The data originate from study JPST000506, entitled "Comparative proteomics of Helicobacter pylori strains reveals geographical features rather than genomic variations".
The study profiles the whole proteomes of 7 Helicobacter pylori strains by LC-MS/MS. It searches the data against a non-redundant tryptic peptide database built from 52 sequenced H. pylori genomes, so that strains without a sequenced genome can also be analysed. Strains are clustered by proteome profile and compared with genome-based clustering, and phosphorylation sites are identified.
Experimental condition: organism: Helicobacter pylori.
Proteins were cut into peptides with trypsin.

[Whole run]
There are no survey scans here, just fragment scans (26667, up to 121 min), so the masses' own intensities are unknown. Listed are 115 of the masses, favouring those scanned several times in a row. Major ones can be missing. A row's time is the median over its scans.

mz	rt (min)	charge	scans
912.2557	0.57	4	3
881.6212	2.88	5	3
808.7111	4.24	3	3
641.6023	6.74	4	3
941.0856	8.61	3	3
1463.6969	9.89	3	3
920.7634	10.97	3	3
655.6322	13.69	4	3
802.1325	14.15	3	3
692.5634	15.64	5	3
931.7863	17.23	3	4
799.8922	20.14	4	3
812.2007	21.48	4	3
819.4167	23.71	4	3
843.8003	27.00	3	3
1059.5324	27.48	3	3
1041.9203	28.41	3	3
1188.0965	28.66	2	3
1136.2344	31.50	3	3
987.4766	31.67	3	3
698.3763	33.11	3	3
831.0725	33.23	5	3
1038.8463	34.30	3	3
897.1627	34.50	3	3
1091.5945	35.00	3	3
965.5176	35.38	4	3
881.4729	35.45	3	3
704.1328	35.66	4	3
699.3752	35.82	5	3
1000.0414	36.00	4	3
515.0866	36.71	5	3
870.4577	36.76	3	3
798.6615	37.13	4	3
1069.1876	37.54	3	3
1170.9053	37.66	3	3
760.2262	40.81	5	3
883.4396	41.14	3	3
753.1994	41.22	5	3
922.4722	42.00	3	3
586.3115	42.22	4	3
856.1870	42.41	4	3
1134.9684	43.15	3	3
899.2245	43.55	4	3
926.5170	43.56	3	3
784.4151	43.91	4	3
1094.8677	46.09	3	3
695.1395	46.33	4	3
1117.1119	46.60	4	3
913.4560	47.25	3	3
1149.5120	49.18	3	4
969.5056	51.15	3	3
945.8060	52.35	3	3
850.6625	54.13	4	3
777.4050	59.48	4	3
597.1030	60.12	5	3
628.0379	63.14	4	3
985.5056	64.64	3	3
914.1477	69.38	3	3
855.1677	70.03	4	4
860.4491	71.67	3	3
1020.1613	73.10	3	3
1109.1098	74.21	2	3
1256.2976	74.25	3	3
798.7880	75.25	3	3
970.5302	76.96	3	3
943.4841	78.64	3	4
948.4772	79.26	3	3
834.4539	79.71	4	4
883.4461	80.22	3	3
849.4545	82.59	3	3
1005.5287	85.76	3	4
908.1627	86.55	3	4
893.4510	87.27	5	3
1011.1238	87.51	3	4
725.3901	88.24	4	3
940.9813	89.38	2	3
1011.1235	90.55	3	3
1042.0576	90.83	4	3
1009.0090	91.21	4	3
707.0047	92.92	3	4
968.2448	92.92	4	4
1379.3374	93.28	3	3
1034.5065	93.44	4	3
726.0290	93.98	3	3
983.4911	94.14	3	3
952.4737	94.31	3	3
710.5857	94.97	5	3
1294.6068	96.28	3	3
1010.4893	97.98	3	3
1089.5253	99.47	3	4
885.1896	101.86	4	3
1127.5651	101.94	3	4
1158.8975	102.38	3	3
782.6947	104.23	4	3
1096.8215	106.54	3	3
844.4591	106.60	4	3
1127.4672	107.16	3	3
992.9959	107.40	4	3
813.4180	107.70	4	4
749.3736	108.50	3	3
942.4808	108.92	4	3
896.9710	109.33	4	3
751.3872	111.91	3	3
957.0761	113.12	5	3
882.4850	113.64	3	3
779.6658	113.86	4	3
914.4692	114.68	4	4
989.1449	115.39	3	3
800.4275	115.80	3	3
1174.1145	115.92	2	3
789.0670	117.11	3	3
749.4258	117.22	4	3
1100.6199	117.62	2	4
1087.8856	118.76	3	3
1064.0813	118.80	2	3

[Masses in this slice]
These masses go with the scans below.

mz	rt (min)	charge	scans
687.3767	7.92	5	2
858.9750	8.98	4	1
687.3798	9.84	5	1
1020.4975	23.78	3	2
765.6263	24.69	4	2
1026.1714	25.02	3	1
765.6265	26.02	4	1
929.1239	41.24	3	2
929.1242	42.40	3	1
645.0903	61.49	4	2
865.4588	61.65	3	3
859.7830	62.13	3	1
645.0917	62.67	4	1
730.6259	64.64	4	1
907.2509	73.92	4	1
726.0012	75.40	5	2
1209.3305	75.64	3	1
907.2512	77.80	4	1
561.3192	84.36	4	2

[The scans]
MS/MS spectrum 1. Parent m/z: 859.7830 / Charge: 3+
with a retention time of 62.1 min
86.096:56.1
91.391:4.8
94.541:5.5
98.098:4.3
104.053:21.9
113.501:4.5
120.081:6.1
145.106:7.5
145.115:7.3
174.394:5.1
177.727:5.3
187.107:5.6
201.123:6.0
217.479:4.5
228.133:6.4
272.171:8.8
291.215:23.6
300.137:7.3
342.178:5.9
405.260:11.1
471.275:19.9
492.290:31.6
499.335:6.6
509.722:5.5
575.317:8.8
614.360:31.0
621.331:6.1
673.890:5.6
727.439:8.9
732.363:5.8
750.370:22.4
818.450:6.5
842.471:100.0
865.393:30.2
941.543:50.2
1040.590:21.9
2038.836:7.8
Peptide: [iTRAQ4plex]-ILGADLDVVMSLNNLDEESNK[iTRAQ4plex]
How sure: 99%
Alternative assignments: -
Labelled peaks: 86.096 = Imm-L/I, 104.053 = Imm-M, 201.123 = int(SL), 228.133 = int(LN), 291.215 = y1, 342.178 = int(LNN), 405.260 = y2, 492.290 = y3, 499.335 = b4, 614.360 = b5, 621.331 = y4, 727.439 = b6, 732.363 = y5-H2O, 750.370 = y5, 842.471 = b7, 865.393 = y6, 941.543 = b8, 1040.590 = b9

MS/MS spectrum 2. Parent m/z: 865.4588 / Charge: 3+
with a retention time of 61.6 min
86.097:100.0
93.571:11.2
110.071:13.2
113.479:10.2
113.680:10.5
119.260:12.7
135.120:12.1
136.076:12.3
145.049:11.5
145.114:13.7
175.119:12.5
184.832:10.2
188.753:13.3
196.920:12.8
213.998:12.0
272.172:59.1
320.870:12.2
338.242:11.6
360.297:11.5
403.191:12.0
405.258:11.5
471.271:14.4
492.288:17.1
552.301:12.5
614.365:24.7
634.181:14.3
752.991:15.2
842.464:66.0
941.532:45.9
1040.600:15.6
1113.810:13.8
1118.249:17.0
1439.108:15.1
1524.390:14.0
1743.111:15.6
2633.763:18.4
Peptide: [iTRAQ4plex]-ILGADLDVVM[Oxidation]SLNNLDEESNK[iTRAQ4plex] with an M+1 precursor
How sure: 75%
Alternative assignments: [iTRAQ4plex]-ILGADLDVVM[Oxidation]SLN[Deamidated]NLDEESNK[iTRAQ4plex] (5%)
The 1 Da shift has two readings: isotope or deamidation.
Labelled peaks (first sequence): 86.097 = Imm-L/I, 405.258 = y2, 492.288 = y3, 614.365 = b5, 842.464 = b7, 941.532 = b8, 1040.600 = b9

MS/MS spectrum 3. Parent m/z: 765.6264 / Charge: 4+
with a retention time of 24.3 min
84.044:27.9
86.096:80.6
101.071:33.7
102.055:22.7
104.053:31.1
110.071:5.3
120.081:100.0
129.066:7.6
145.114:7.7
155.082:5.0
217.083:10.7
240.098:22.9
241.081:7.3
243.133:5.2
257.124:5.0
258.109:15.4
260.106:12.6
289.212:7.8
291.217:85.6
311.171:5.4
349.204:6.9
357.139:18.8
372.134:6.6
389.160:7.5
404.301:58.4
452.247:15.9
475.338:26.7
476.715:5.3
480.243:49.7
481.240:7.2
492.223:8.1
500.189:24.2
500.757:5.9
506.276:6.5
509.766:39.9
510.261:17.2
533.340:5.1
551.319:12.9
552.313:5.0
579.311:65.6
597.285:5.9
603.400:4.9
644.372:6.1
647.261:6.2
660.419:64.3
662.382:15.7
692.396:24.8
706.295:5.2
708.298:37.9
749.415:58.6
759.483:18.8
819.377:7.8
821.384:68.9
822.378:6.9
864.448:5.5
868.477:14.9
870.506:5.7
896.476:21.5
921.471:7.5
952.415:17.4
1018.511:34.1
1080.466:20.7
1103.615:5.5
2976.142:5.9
Peptide: [iTRAQ4plex]-GFMVLGFPC[Carbamidomethyl]NQFLEQEPGSDEEIK[iTRAQ4plex]
How sure: 99%
Alternative assignments: -
Labelled peaks: 84.044 = Imm-E-H2O, 86.096 = Imm-L/I, 101.071 = Imm-Q, 102.055 = Imm-E, 104.053 = Imm-M, 120.081 = Imm-F, 155.082 = int(PG), 240.098 = int(EQ-H2O), 243.133 = int(LE), 258.109 = int(EQ), 291.217 = y1, 349.204 = b2, 372.134 = int(PC[Carbamidomethyl]N), 404.301 = y2, 452.247 = a3, 480.243 = b3, 500.757 = y8-H2O++, 509.766 = y8++, 533.340 = y3, 551.319 = a4, 579.311 = b4, 644.372 = y4-H2O, 647.261 = int(PC[Carbamidomethyl]NQF), 662.382 = y4, 692.396 = b5, 749.415 = b6, 864.448 = y6, 896.476 = b7, 921.471 = y7, 1018.511 = y8
Likely also present: [iTRAQ4plex]-MTDSELMQLSEQVGQALK[iTRAQ4plex]/3 at m/z 766.07, with 475.338 = y3, 603.400 = y4, 660.419 = y5, 821.384 = b6

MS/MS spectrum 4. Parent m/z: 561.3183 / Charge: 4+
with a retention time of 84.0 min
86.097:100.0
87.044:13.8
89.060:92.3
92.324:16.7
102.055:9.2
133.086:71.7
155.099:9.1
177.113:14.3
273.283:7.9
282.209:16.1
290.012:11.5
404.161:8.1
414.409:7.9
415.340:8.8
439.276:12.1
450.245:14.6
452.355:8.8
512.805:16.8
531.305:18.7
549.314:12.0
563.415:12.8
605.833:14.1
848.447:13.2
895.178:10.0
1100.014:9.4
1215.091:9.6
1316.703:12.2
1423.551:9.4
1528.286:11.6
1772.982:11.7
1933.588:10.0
Peptide: [iTRAQ4plex]-FASVLGEIAADFAQDK[iTRAQ4plex]K[iTRAQ4plex]
How sure: 90%
Alternative assignments: -
Labelled peaks: 86.097 = Imm-L/I, 102.055 = Imm-E, 282.209 = y2++, 439.276 = y5++, 450.245 = b3, 512.805 = y6++, 531.305 = b4-H2O, 549.314 = b4, 563.415 = y2, 605.833 = y8++, 848.447 = b7

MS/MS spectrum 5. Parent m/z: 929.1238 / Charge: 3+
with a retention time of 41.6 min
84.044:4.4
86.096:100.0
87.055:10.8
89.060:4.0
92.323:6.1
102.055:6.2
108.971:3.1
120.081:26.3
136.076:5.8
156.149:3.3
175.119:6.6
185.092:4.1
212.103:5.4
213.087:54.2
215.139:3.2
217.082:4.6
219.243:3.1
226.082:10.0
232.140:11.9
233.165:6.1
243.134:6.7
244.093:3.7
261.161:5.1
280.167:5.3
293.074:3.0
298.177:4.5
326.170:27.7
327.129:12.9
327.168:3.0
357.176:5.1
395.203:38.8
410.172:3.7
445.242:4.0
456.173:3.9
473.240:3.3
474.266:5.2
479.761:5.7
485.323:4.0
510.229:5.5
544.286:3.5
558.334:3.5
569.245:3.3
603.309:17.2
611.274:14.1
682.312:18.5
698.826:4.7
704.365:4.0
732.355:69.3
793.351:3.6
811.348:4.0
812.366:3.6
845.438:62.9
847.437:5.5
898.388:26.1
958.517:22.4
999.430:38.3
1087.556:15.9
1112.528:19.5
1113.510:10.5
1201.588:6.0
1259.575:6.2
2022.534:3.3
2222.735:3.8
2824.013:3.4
Peptide: [iTRAQ4plex]-LSEEEILENPDLFLTSEATDYGR
How sure: 99%
Alternative assignments: -
Labelled peaks: 84.044 = Imm-E-H2O, 86.096 = Imm-L/I, 87.055 = Imm-N, 102.055 = Imm-E, 120.081 = Imm-F, 136.076 = Imm-Y, 175.119 = y1, 185.092 = int(PD-CO), 212.103 = int(NP), 213.087 = int(PD), 215.139 = int(LT), 217.082 = int(SE), 226.082 = int(EN-H2O), 232.140 = y2, 233.165 = int(LF-CO), 243.134 = int(EI), 244.093 = int(EN), 261.161 = int(LF), 326.170 = int(PDL), 327.129 = int(NPD), 357.176 = int(LEN), 395.203 = y3, 456.173 = int(ENPD), 473.240 = int(PDLF), 474.266 = b3, 510.229 = y4, 603.309 = b4, 611.274 = y5, 682.312 = y6, 732.355 = b5, 793.351 = y7-H2O, 811.348 = y7, 845.438 = b6, 898.388 = y8, 958.517 = b7, 999.430 = y9, 1087.556 = b8, 1112.528 = y10, 1201.588 = b9, 1259.575 = y11

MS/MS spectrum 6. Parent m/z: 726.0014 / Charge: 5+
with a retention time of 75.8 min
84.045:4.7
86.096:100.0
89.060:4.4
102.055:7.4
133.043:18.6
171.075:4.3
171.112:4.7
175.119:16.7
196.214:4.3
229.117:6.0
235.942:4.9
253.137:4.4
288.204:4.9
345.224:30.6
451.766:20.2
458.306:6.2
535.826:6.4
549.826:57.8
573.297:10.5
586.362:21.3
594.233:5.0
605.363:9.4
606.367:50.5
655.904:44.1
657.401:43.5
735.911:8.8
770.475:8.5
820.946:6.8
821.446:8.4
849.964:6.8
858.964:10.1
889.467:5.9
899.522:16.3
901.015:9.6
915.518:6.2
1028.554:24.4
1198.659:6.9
Peptide: [iTRAQ4plex]-AELDGK[iTRAQ4plex]PVIVC[Carbamidomethyl]STGIGGPSTSIAVEELAQLGIR
How sure: 99%
Alternative assignments: -
Labelled peaks: 84.045 = Imm-E-H2O, 86.096 = Imm-L/I, 102.055 = Imm-E, 133.043 = Imm-C(cam), 171.112 = int(GI), 175.119 = y1, 229.117 = int(LD), 288.204 = y2, 345.224 = y3, 451.766 = b6++, 458.306 = y4, 549.826 = b8++, 573.297 = b4, 586.362 = y5, 606.367 = b9++, 655.904 = b10++, 657.401 = y6, 735.911 = b11++, 770.475 = y7, 820.946 = b13-H2O++, 821.446 = b13-NH3++, 849.964 = b14-NH3++, 899.522 = y8, 1028.554 = y9, 1198.659 = y11

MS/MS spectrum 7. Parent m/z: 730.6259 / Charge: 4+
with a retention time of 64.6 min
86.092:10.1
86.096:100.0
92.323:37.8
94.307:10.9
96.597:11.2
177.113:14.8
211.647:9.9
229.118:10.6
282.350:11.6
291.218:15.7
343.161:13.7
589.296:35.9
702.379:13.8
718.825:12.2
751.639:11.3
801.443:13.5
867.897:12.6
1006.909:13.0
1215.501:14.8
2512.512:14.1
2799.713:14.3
Peptide: [iTRAQ4plex]-VEESFNLQATHDLLYHRSDVEK[iTRAQ4plex] with an M+1 precursor
How sure: 30%
Alternative assignments: [iTRAQ4plex]-VEESFN[Deamidated]LQATHDLLYHRSDVEK[iTRAQ4plex] (20%); [iTRAQ4plex]-VEESFNLQ[Deamidated]ATHDLLYHRSDVEK[iTRAQ4plex] (10%)
The 1 Da shift has two readings: isotope or deamidation.
Labelled peaks (first sequence): 86.096 = Imm-L/I, 229.118 = int(DL), 291.218 = y1, 589.296 = b4, 702.379 = y10++

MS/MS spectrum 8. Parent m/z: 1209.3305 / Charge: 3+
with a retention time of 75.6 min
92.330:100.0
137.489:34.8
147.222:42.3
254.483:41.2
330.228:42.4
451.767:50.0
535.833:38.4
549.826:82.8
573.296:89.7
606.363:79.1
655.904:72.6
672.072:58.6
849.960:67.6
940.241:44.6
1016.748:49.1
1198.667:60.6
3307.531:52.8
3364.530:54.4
The same neutral mass as scan 6, in a different charge state and at about the same time. Shared peaks include that scan's b4, b6++, b8++, b9++, b10++ and y11.
Peptide: [iTRAQ4plex]-AELDGK[iTRAQ4plex]PVIVC[Carbamidomethyl]STGIGGPSTSIAVEELAQLGIR
How sure: 60%
Alternative assignments: -
Labelled peaks: 330.228 = int(GK[iTRAQ4plex]), 451.767 = b6++, 549.826 = b8++, 573.296 = b4, 606.363 = b9++, 655.904 = b10++, 849.960 = b14-NH3++, 1198.667 = y11

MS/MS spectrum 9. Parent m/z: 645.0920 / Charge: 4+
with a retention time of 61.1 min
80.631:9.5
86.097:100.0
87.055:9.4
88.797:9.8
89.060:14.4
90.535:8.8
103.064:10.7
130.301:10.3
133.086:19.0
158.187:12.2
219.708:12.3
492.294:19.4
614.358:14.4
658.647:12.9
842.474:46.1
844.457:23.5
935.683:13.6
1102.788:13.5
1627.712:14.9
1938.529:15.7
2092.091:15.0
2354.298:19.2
Same neutral mass as scan 1, in a different charge state. Shared peaks include scan 1's b5, b7 and y3.
Peptide: [iTRAQ4plex]-ILGADLDVVMSLNNLDEESNK[iTRAQ4plex]
How sure: 60%
Alternative assignments: -
Labelled peaks: 86.097 = Imm-L/I, 87.055 = Imm-N, 492.294 = y3, 614.358 = b5, 842.474 = b7

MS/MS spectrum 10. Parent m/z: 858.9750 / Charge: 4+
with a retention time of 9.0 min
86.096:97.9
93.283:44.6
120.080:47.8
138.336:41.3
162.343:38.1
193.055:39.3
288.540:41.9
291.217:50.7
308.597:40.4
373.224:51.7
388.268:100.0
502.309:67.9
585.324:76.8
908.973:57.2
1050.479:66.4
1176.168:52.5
Peptide: [iTRAQ4plex]-LDLQNGRIDGVFGDTAVVTEWLK[iTRAQ4plex]DNPK[iTRAQ4plex]
How sure: 60%
Alternative assignments: -
Labelled peaks: 86.096 = Imm-L/I, 120.080 = Imm-F, 291.217 = y1, 373.224 = b2, 388.268 = y2, 502.309 = y3, 585.324 = b9++, 908.973 = b16++

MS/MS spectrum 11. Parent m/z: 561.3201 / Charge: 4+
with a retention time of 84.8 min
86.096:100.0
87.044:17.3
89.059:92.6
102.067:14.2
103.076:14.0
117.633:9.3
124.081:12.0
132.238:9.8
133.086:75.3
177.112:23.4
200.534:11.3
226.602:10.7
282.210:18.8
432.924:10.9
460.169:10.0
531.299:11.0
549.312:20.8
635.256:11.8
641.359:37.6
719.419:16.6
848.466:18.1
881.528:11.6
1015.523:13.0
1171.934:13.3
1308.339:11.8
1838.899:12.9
The same precursor as scan 4. Recurring here: that scan's b4, b7 and y2++.
Peptide: [iTRAQ4plex]-FASVLGEIAADFAQDK[iTRAQ4plex]K[iTRAQ4plex]
How sure: 90%
Alternative assignments: -
Labelled peaks: 86.096 = Imm-L/I, 282.210 = y2++, 531.299 = b4-H2O, 549.312 = b4, 641.359 = y9++, 719.419 = b6, 848.466 = b7

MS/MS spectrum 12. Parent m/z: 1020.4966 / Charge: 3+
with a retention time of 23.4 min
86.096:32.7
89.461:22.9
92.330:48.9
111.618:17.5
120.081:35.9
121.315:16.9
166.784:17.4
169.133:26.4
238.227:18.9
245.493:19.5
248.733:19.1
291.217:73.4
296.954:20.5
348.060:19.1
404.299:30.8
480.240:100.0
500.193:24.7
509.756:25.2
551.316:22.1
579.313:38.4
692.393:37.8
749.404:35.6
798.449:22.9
Same neutral mass as scan 3, at another charge. Shared peaks include scan 3's b3, b4, b5, b6, y1, y2 and y8++.
Peptide: [iTRAQ4plex]-GFMVLGFPC[Carbamidomethyl]NQFLEQEPGSDEEIK[iTRAQ4plex]
How sure: 90%
Alternative assignments: -
Labelled peaks: 86.096 = Imm-L/I, 120.081 = Imm-F, 291.217 = y1, 404.299 = y2, 480.240 = b3, 500.193 = int(PC[Carbamidomethyl]NQ), 509.756 = y8++, 551.316 = a4, 579.313 = b4, 692.393 = b5, 749.404 = b6

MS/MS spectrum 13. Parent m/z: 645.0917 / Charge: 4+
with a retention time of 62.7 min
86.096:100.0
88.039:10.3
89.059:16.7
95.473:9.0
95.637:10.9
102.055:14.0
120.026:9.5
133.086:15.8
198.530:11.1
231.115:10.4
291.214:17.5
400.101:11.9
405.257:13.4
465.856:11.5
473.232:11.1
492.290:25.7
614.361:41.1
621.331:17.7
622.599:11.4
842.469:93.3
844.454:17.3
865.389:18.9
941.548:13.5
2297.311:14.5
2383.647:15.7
Same neutral mass as scan 1, at another charge. The peaks in common include that scan's b5, b7, b8, y1, y2, y3 and y4.
Peptide: [iTRAQ4plex]-ILGADLDVVMSLNNLDEESNK[iTRAQ4plex]
How sure: 90%
Alternative assignments: -
Labelled peaks: 86.096 = Imm-L/I, 88.039 = Imm-D, 102.055 = Imm-E, 231.115 = int(VM), 291.214 = y1, 405.257 = y2, 492.290 = y3, 614.361 = b5, 621.331 = y4, 842.469 = b7, 941.548 = b8

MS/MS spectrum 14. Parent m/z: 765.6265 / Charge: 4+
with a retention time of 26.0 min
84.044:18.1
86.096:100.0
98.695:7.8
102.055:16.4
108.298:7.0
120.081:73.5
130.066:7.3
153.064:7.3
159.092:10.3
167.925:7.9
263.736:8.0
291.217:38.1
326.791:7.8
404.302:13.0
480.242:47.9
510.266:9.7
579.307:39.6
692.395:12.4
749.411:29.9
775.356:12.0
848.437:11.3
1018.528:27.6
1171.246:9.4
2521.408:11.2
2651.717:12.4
The same precursor as scan 3, but 2 min later. Recurring here: scan 3's b3, b4, b5, b6, y1, y2 and y8.
Peptide: [iTRAQ4plex]-GFMVLGFPC[Carbamidomethyl]NQFLEQEPGSDEEIK[iTRAQ4plex]
How sure: 90%
Alternative assignments: -
Labelled peaks: 84.044 = Imm-E-H2O, 86.096 = Imm-L/I, 102.055 = Imm-E, 120.081 = Imm-F, 291.217 = y1, 404.302 = y2, 480.242 = b3, 579.307 = b4, 692.395 = b5, 749.411 = b6, 1018.528 = y8

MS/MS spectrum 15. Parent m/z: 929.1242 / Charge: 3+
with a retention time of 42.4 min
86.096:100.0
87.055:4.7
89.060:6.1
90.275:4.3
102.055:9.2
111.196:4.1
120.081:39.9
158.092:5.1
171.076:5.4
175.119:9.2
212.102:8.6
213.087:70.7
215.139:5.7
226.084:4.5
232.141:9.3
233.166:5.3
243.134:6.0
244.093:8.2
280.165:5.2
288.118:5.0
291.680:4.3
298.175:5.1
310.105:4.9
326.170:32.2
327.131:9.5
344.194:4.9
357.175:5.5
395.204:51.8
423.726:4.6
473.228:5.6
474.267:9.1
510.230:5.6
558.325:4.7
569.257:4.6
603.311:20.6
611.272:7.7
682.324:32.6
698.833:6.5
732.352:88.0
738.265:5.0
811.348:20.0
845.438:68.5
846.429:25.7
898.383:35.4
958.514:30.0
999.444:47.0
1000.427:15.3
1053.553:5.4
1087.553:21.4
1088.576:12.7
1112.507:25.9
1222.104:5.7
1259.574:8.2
The same precursor as scan 5. The peaks in common include scan 5's y4, y5, y6, y7, y8, y9, y10 and y11.
Peptide: [iTRAQ4plex]-LSEEEILENPDLFLTSEATDYGR
How sure: 99%
Alternative assignments: -
Labelled peaks: 86.096 = Imm-L/I, 87.055 = Imm-N, 102.055 = Imm-E, 120.081 = Imm-F, 158.092 = y1-NH3, 175.119 = y1, 212.102 = int(NP), 213.087 = int(PD), 215.139 = int(LT), 226.084 = int(EN-H2O), 232.141 = y2, 243.134 = int(EI), 244.093 = int(EN), 288.118 = int(SEA), 326.170 = int(PDL), 327.131 = int(NPD), 357.175 = int(LEN), 395.204 = y3, 474.267 = b3, 510.230 = y4, 603.311 = b4, 611.272 = y5, 682.324 = y6, 732.352 = b5, 811.348 = y7, 845.438 = b6, 898.383 = y8, 958.514 = b7, 999.444 = y9, 1087.553 = b8, 1112.507 = y10, 1259.574 = y11

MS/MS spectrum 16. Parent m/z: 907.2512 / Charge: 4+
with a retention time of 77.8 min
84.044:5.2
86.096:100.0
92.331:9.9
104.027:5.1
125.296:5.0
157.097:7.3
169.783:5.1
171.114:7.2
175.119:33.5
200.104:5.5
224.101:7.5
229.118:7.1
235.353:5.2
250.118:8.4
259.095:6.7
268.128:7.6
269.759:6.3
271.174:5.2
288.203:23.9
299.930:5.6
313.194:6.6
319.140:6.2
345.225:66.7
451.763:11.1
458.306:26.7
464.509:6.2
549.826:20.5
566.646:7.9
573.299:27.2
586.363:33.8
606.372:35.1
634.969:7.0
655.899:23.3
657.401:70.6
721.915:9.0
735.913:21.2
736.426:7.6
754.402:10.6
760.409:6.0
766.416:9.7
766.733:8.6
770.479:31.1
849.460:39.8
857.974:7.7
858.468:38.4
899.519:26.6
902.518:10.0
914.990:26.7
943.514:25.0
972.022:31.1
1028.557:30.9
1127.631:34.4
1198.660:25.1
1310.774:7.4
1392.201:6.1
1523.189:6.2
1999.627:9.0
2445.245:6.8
The same neutral mass as scan 6, in a different charge state, but 2 min later. Shared peaks include scan 6's y3, y4, y5, y6, y7, y8, y9 and y11.
Peptide: [iTRAQ4plex]-AELDGK[iTRAQ4plex]PVIVC[Carbamidomethyl]STGIGGPSTSIAVEELAQLGIR
How sure: 99%
Alternative assignments: -
Labelled peaks: 84.044 = Imm-E-H2O, 86.096 = Imm-L/I, 171.114 = int(GI), 175.119 = y1, 200.104 = int(AQ), 229.118 = int(LD), 271.174 = y2-NH3, 288.203 = y2, 345.225 = y3, 451.763 = b6++, 458.306 = y4, 549.826 = b8++, 573.299 = b4, 586.363 = y5, 606.372 = b9++, 655.899 = b10++, 657.401 = y6, 735.913 = b11++, 770.479 = y7, 849.460 = b14-H2O++, 858.468 = b14++, 899.519 = y8, 902.518 = b6, 914.990 = b15++, 943.514 = b16++, 972.022 = b17++, 1028.557 = y9, 1127.631 = y10, 1198.660 = y11, 1310.774 = b10

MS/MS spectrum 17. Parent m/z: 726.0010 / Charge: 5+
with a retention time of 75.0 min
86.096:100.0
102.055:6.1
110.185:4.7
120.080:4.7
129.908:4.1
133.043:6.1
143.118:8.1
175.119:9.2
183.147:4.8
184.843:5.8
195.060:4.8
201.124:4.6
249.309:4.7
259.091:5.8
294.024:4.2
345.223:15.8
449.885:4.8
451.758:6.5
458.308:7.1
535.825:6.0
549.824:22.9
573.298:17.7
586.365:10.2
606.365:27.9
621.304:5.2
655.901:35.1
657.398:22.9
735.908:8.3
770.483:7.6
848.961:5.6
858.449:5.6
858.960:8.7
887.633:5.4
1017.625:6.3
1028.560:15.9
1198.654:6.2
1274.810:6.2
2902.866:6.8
Same precursor as scan 6. Recurring here: that scan's b11++, y1, y3, y4, y5, y6, y7 and y9.
Peptide: [iTRAQ4plex]-AELDGK[iTRAQ4plex]PVIVC[Carbamidomethyl]STGIGGPSTSIAVEELAQLGIR
How sure: 90%
Alternative assignments: -
Labelled peaks: 86.096 = Imm-L/I, 102.055 = Imm-E, 133.043 = Imm-C(cam), 175.119 = y1, 201.124 = int(SI), 259.091 = int(EE), 345.223 = y3, 451.758 = b6++, 458.308 = y4, 549.824 = b8++, 573.298 = b4, 586.365 = y5, 606.365 = b9++, 655.901 = b10++, 657.398 = y6, 735.908 = b11++, 770.483 = y7, 858.449 = b14++, 1028.560 = y9

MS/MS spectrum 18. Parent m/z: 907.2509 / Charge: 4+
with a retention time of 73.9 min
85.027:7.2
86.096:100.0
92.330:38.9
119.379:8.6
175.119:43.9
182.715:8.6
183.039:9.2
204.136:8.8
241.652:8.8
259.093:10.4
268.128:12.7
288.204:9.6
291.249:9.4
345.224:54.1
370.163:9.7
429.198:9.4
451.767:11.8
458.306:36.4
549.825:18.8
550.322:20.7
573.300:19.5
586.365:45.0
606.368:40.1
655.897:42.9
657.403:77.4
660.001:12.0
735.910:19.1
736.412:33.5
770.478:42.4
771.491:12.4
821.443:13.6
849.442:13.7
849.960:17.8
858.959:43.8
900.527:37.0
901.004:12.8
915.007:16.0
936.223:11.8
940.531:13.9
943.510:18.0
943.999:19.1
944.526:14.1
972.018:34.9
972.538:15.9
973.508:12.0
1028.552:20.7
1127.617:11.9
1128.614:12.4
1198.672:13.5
Same precursor as scan 16, but 4 min earlier. Recurring here: that scan's y1, y2, y3, y4, y5, y6, y7 and y11.
Peptide: [iTRAQ4plex]-AELDGK[iTRAQ4plex]PVIVC[Carbamidomethyl]STGIGGPSTSIAVEELAQLGIR
How sure: 99%
Alternative assignments: -
Labelled peaks: 86.096 = Imm-L/I, 175.119 = y1, 259.093 = int(EE), 288.204 = y2, 345.224 = y3, 429.198 = int(AVEE), 451.767 = b6++, 458.306 = y4, 549.825 = b8++, 550.322 = b8++ M+1, 573.300 = b4, 586.365 = y5, 606.368 = b9++, 655.897 = b10++, 657.403 = y6, 735.910 = b11++, 736.412 = b11++ M+1, 770.478 = y7, 821.443 = b13-NH3++, 849.960 = b14-NH3++, 915.007 = b15++, 943.510 = b16++, 972.018 = b17++, 1198.672 = y11

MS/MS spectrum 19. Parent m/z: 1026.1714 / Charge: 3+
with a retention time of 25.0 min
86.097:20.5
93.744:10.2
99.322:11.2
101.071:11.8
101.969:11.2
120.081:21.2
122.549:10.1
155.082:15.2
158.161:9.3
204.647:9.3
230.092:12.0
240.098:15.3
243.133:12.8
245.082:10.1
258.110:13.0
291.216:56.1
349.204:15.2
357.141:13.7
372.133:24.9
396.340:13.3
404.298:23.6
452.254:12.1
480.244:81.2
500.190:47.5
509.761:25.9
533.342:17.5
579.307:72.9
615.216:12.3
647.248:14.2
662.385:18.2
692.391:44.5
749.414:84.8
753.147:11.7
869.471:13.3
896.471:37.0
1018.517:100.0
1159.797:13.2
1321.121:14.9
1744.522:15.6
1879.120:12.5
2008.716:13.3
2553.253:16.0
Peptide: [iTRAQ4plex]-GFMVLGFP[Oxidation]C[Carbamidomethyl]NQFLEQEPGSDEEIK[iTRAQ4plex] with an M+1 precursor
How sure: 90%
Alternative assignments: -
Labelled peaks: 86.097 = Imm-L/I, 101.071 = Imm-Q, 120.081 = Imm-F, 155.082 = int(PG), 240.098 = int(EQ-H2O), 243.133 = int(LE), 258.110 = int(EQ), 291.216 = y1, 349.204 = b2, 357.141 = int(PGSD), 404.298 = y2, 480.244 = b3, 509.761 = y8++, 533.342 = y3, 579.307 = b4, 662.385 = y4, 692.391 = b5, 749.414 = b6, 896.471 = b7, 1018.517 = y8

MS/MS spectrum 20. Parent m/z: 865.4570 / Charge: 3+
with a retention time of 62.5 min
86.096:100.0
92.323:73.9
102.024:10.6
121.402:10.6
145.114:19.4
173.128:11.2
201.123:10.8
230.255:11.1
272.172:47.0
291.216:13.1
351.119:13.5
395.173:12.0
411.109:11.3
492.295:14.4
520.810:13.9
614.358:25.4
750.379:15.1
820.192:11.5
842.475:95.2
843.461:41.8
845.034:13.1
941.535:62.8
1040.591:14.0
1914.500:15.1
Peptide: [iTRAQ4plex]-ILGADLDVVM[Oxidation]SLNNLDEESNK[iTRAQ4plex] with an M+1 precursor
How sure: 80%
Alternative assignments: -
Labelled peaks: 86.096 = Imm-L/I, 173.128 = int(SL-CO), 201.123 = int(SL), 291.216 = y1, 492.295 = y3, 614.358 = b5, 750.379 = y5, 842.475 = b7, 941.535 = b8, 1040.591 = b9

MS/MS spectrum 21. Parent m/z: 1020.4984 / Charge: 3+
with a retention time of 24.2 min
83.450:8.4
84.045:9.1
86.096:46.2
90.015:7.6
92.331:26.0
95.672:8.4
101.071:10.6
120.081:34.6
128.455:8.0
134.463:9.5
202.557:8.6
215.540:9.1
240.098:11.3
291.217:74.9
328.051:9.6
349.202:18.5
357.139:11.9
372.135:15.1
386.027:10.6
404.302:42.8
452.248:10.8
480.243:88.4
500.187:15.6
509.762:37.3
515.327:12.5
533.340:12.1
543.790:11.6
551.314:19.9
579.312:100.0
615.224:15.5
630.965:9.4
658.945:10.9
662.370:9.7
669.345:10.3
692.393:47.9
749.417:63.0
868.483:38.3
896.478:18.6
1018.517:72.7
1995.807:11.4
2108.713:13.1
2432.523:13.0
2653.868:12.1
Same neutral mass as scan 3, at another charge and at about the same time. Shared peaks include scan 3's b5, b6, b7, y1, y2, y3, y8 and y8++.
Peptide: [iTRAQ4plex]-GFMVLGFPC[Carbamidomethyl]NQFLEQEPGSDEEIK[iTRAQ4plex]
How sure: 90%
Alternative assignments: -
Labelled peaks: 84.045 = Imm-E-H2O, 86.096 = Imm-L/I, 101.071 = Imm-Q, 120.081 = Imm-F, 291.217 = y1, 349.202 = b2, 357.139 = int(PGSD), 372.135 = int(PC[Carbamidomethyl]N), 404.302 = y2, 452.248 = a3, 480.243 = b3, 509.762 = y8++, 515.327 = y3-H2O, 533.340 = y3, 551.314 = a4, 579.312 = b4, 615.224 = int(PGSDEE), 692.393 = b5, 749.417 = b6, 896.478 = b7, 1018.517 = y8

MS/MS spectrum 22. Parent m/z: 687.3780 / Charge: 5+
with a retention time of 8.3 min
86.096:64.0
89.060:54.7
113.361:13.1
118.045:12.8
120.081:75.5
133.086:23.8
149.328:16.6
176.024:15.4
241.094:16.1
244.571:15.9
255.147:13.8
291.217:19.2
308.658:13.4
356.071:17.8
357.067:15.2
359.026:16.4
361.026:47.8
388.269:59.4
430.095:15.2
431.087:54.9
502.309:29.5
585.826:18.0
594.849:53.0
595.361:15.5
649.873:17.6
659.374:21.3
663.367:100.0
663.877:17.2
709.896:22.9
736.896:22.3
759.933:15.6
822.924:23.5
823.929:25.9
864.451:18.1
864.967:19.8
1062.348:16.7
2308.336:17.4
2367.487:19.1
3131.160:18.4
Peptide: [iTRAQ4plex]-LDLQNGRIDGVFGDTAVVTEWLK[iTRAQ4plex]DNPK[iTRAQ4plex]
How sure: 90%
Alternative assignments: -
Labelled peaks: 86.096 = Imm-L/I, 120.081 = Imm-F, 291.217 = y1, 388.269 = y2, 502.309 = y3, 594.849 = y7++, 659.374 = y8++, 663.367 = b11++, 709.896 = y9++, 736.896 = b12++, 822.924 = b14++, 864.451 = b15-H2O++

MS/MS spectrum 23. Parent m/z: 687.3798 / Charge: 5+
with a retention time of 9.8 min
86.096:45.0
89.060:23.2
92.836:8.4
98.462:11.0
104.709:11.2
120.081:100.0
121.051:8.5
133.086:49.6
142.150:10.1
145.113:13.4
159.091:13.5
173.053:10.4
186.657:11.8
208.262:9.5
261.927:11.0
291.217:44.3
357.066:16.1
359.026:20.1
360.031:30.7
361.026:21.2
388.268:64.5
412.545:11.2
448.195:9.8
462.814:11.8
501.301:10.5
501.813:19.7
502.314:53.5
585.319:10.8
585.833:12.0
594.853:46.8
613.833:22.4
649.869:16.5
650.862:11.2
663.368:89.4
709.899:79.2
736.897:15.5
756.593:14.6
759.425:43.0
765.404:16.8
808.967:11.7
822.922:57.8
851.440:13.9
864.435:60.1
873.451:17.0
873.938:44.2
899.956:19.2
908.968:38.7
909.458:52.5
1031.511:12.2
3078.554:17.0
The same precursor as scan 22, but 2 min later. The peaks in common include scan 22's b11++, b12++, b14++, y1, y2, y3, y7++ and y9++.
Peptide: [iTRAQ4plex]-LDLQNGRIDGVFGDTAVVTEWLK[iTRAQ4plex]DNPK[iTRAQ4plex]
How sure: 99%
Alternative assignments: -
Labelled peaks: 86.096 = Imm-L/I, 120.081 = Imm-F, 159.091 = Imm-W, 291.217 = y1, 388.268 = y2, 501.813 = y6++, 502.314 = y3, 585.319 = b9++, 594.853 = y7++, 613.833 = b10++, 650.862 = y8-NH3++, 663.368 = b11++, 709.899 = y9++, 736.897 = b12++, 759.425 = y10++, 765.404 = b13++, 808.967 = y11++, 822.922 = b14++, 864.435 = b15-H2O++, 873.451 = b15++, 899.956 = b16-H2O++, 908.968 = b16++

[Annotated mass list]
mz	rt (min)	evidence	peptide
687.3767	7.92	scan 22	[iTRAQ4plex]-LDLQNGRIDGVFGDTAVVTEWLK[iTRAQ4plex]DNPK[iTRAQ4plex]
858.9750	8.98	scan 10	[iTRAQ4plex]-LDLQNGRIDGVFGDTAVVTEWLK[iTRAQ4plex]DNPK[iTRAQ4plex] (uncertain)
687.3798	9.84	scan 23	[iTRAQ4plex]-LDLQNGRIDGVFGDTAVVTEWLK[iTRAQ4plex]DNPK[iTRAQ4plex]
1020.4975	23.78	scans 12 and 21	[iTRAQ4plex]-GFMVLGFPC[Carbamidomethyl]NQFLEQEPGSDEEIK[iTRAQ4plex]
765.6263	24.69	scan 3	[iTRAQ4plex]-GFMVLGFPC[Carbamidomethyl]NQFLEQEPGSDEEIK[iTRAQ4plex]
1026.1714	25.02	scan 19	[iTRAQ4plex]-GFMVLGFP[Oxidation]C[Carbamidomethyl]NQFLEQEPGSDEEIK[iTRAQ4plex] with an M+1 precursor
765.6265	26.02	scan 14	[iTRAQ4plex]-GFMVLGFPC[Carbamidomethyl]NQFLEQEPGSDEEIK[iTRAQ4plex]
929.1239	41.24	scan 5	[iTRAQ4plex]-LSEEEILENPDLFLTSEATDYGR
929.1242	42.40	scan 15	[iTRAQ4plex]-LSEEEILENPDLFLTSEATDYGR
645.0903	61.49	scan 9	[iTRAQ4plex]-ILGADLDVVMSLNNLDEESNK[iTRAQ4plex] (uncertain)
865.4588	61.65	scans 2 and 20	[iTRAQ4plex]-ILGADLDVVM[Oxidation]SLNNLDEESNK[iTRAQ4plex] with an M+1 precursor (uncertain)
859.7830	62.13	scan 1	[iTRAQ4plex]-ILGADLDVVMSLNNLDEESNK[iTRAQ4plex]
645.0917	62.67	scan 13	[iTRAQ4plex]-ILGADLDVVMSLNNLDEESNK[iTRAQ4plex]
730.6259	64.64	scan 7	[iTRAQ4plex]-VEESFNLQATHDLLYHRSDVEK[iTRAQ4plex] with an M+1 precursor (only a guess)
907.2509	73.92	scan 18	[iTRAQ4plex]-AELDGK[iTRAQ4plex]PVIVC[Carbamidomethyl]STGIGGPSTSIAVEELAQLGIR
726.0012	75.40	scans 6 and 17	[iTRAQ4plex]-AELDGK[iTRAQ4plex]PVIVC[Carbamidomethyl]STGIGGPSTSIAVEELAQLGIR
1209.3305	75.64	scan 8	[iTRAQ4plex]-AELDGK[iTRAQ4plex]PVIVC[Carbamidomethyl]STGIGGPSTSIAVEELAQLGIR (uncertain)
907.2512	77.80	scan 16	[iTRAQ4plex]-AELDGK[iTRAQ4plex]PVIVC[Carbamidomethyl]STGIGGPSTSIAVEELAQLGIR
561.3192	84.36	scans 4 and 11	[iTRAQ4plex]-FASVLGEIAADFAQDK[iTRAQ4plex]K[iTRAQ4plex]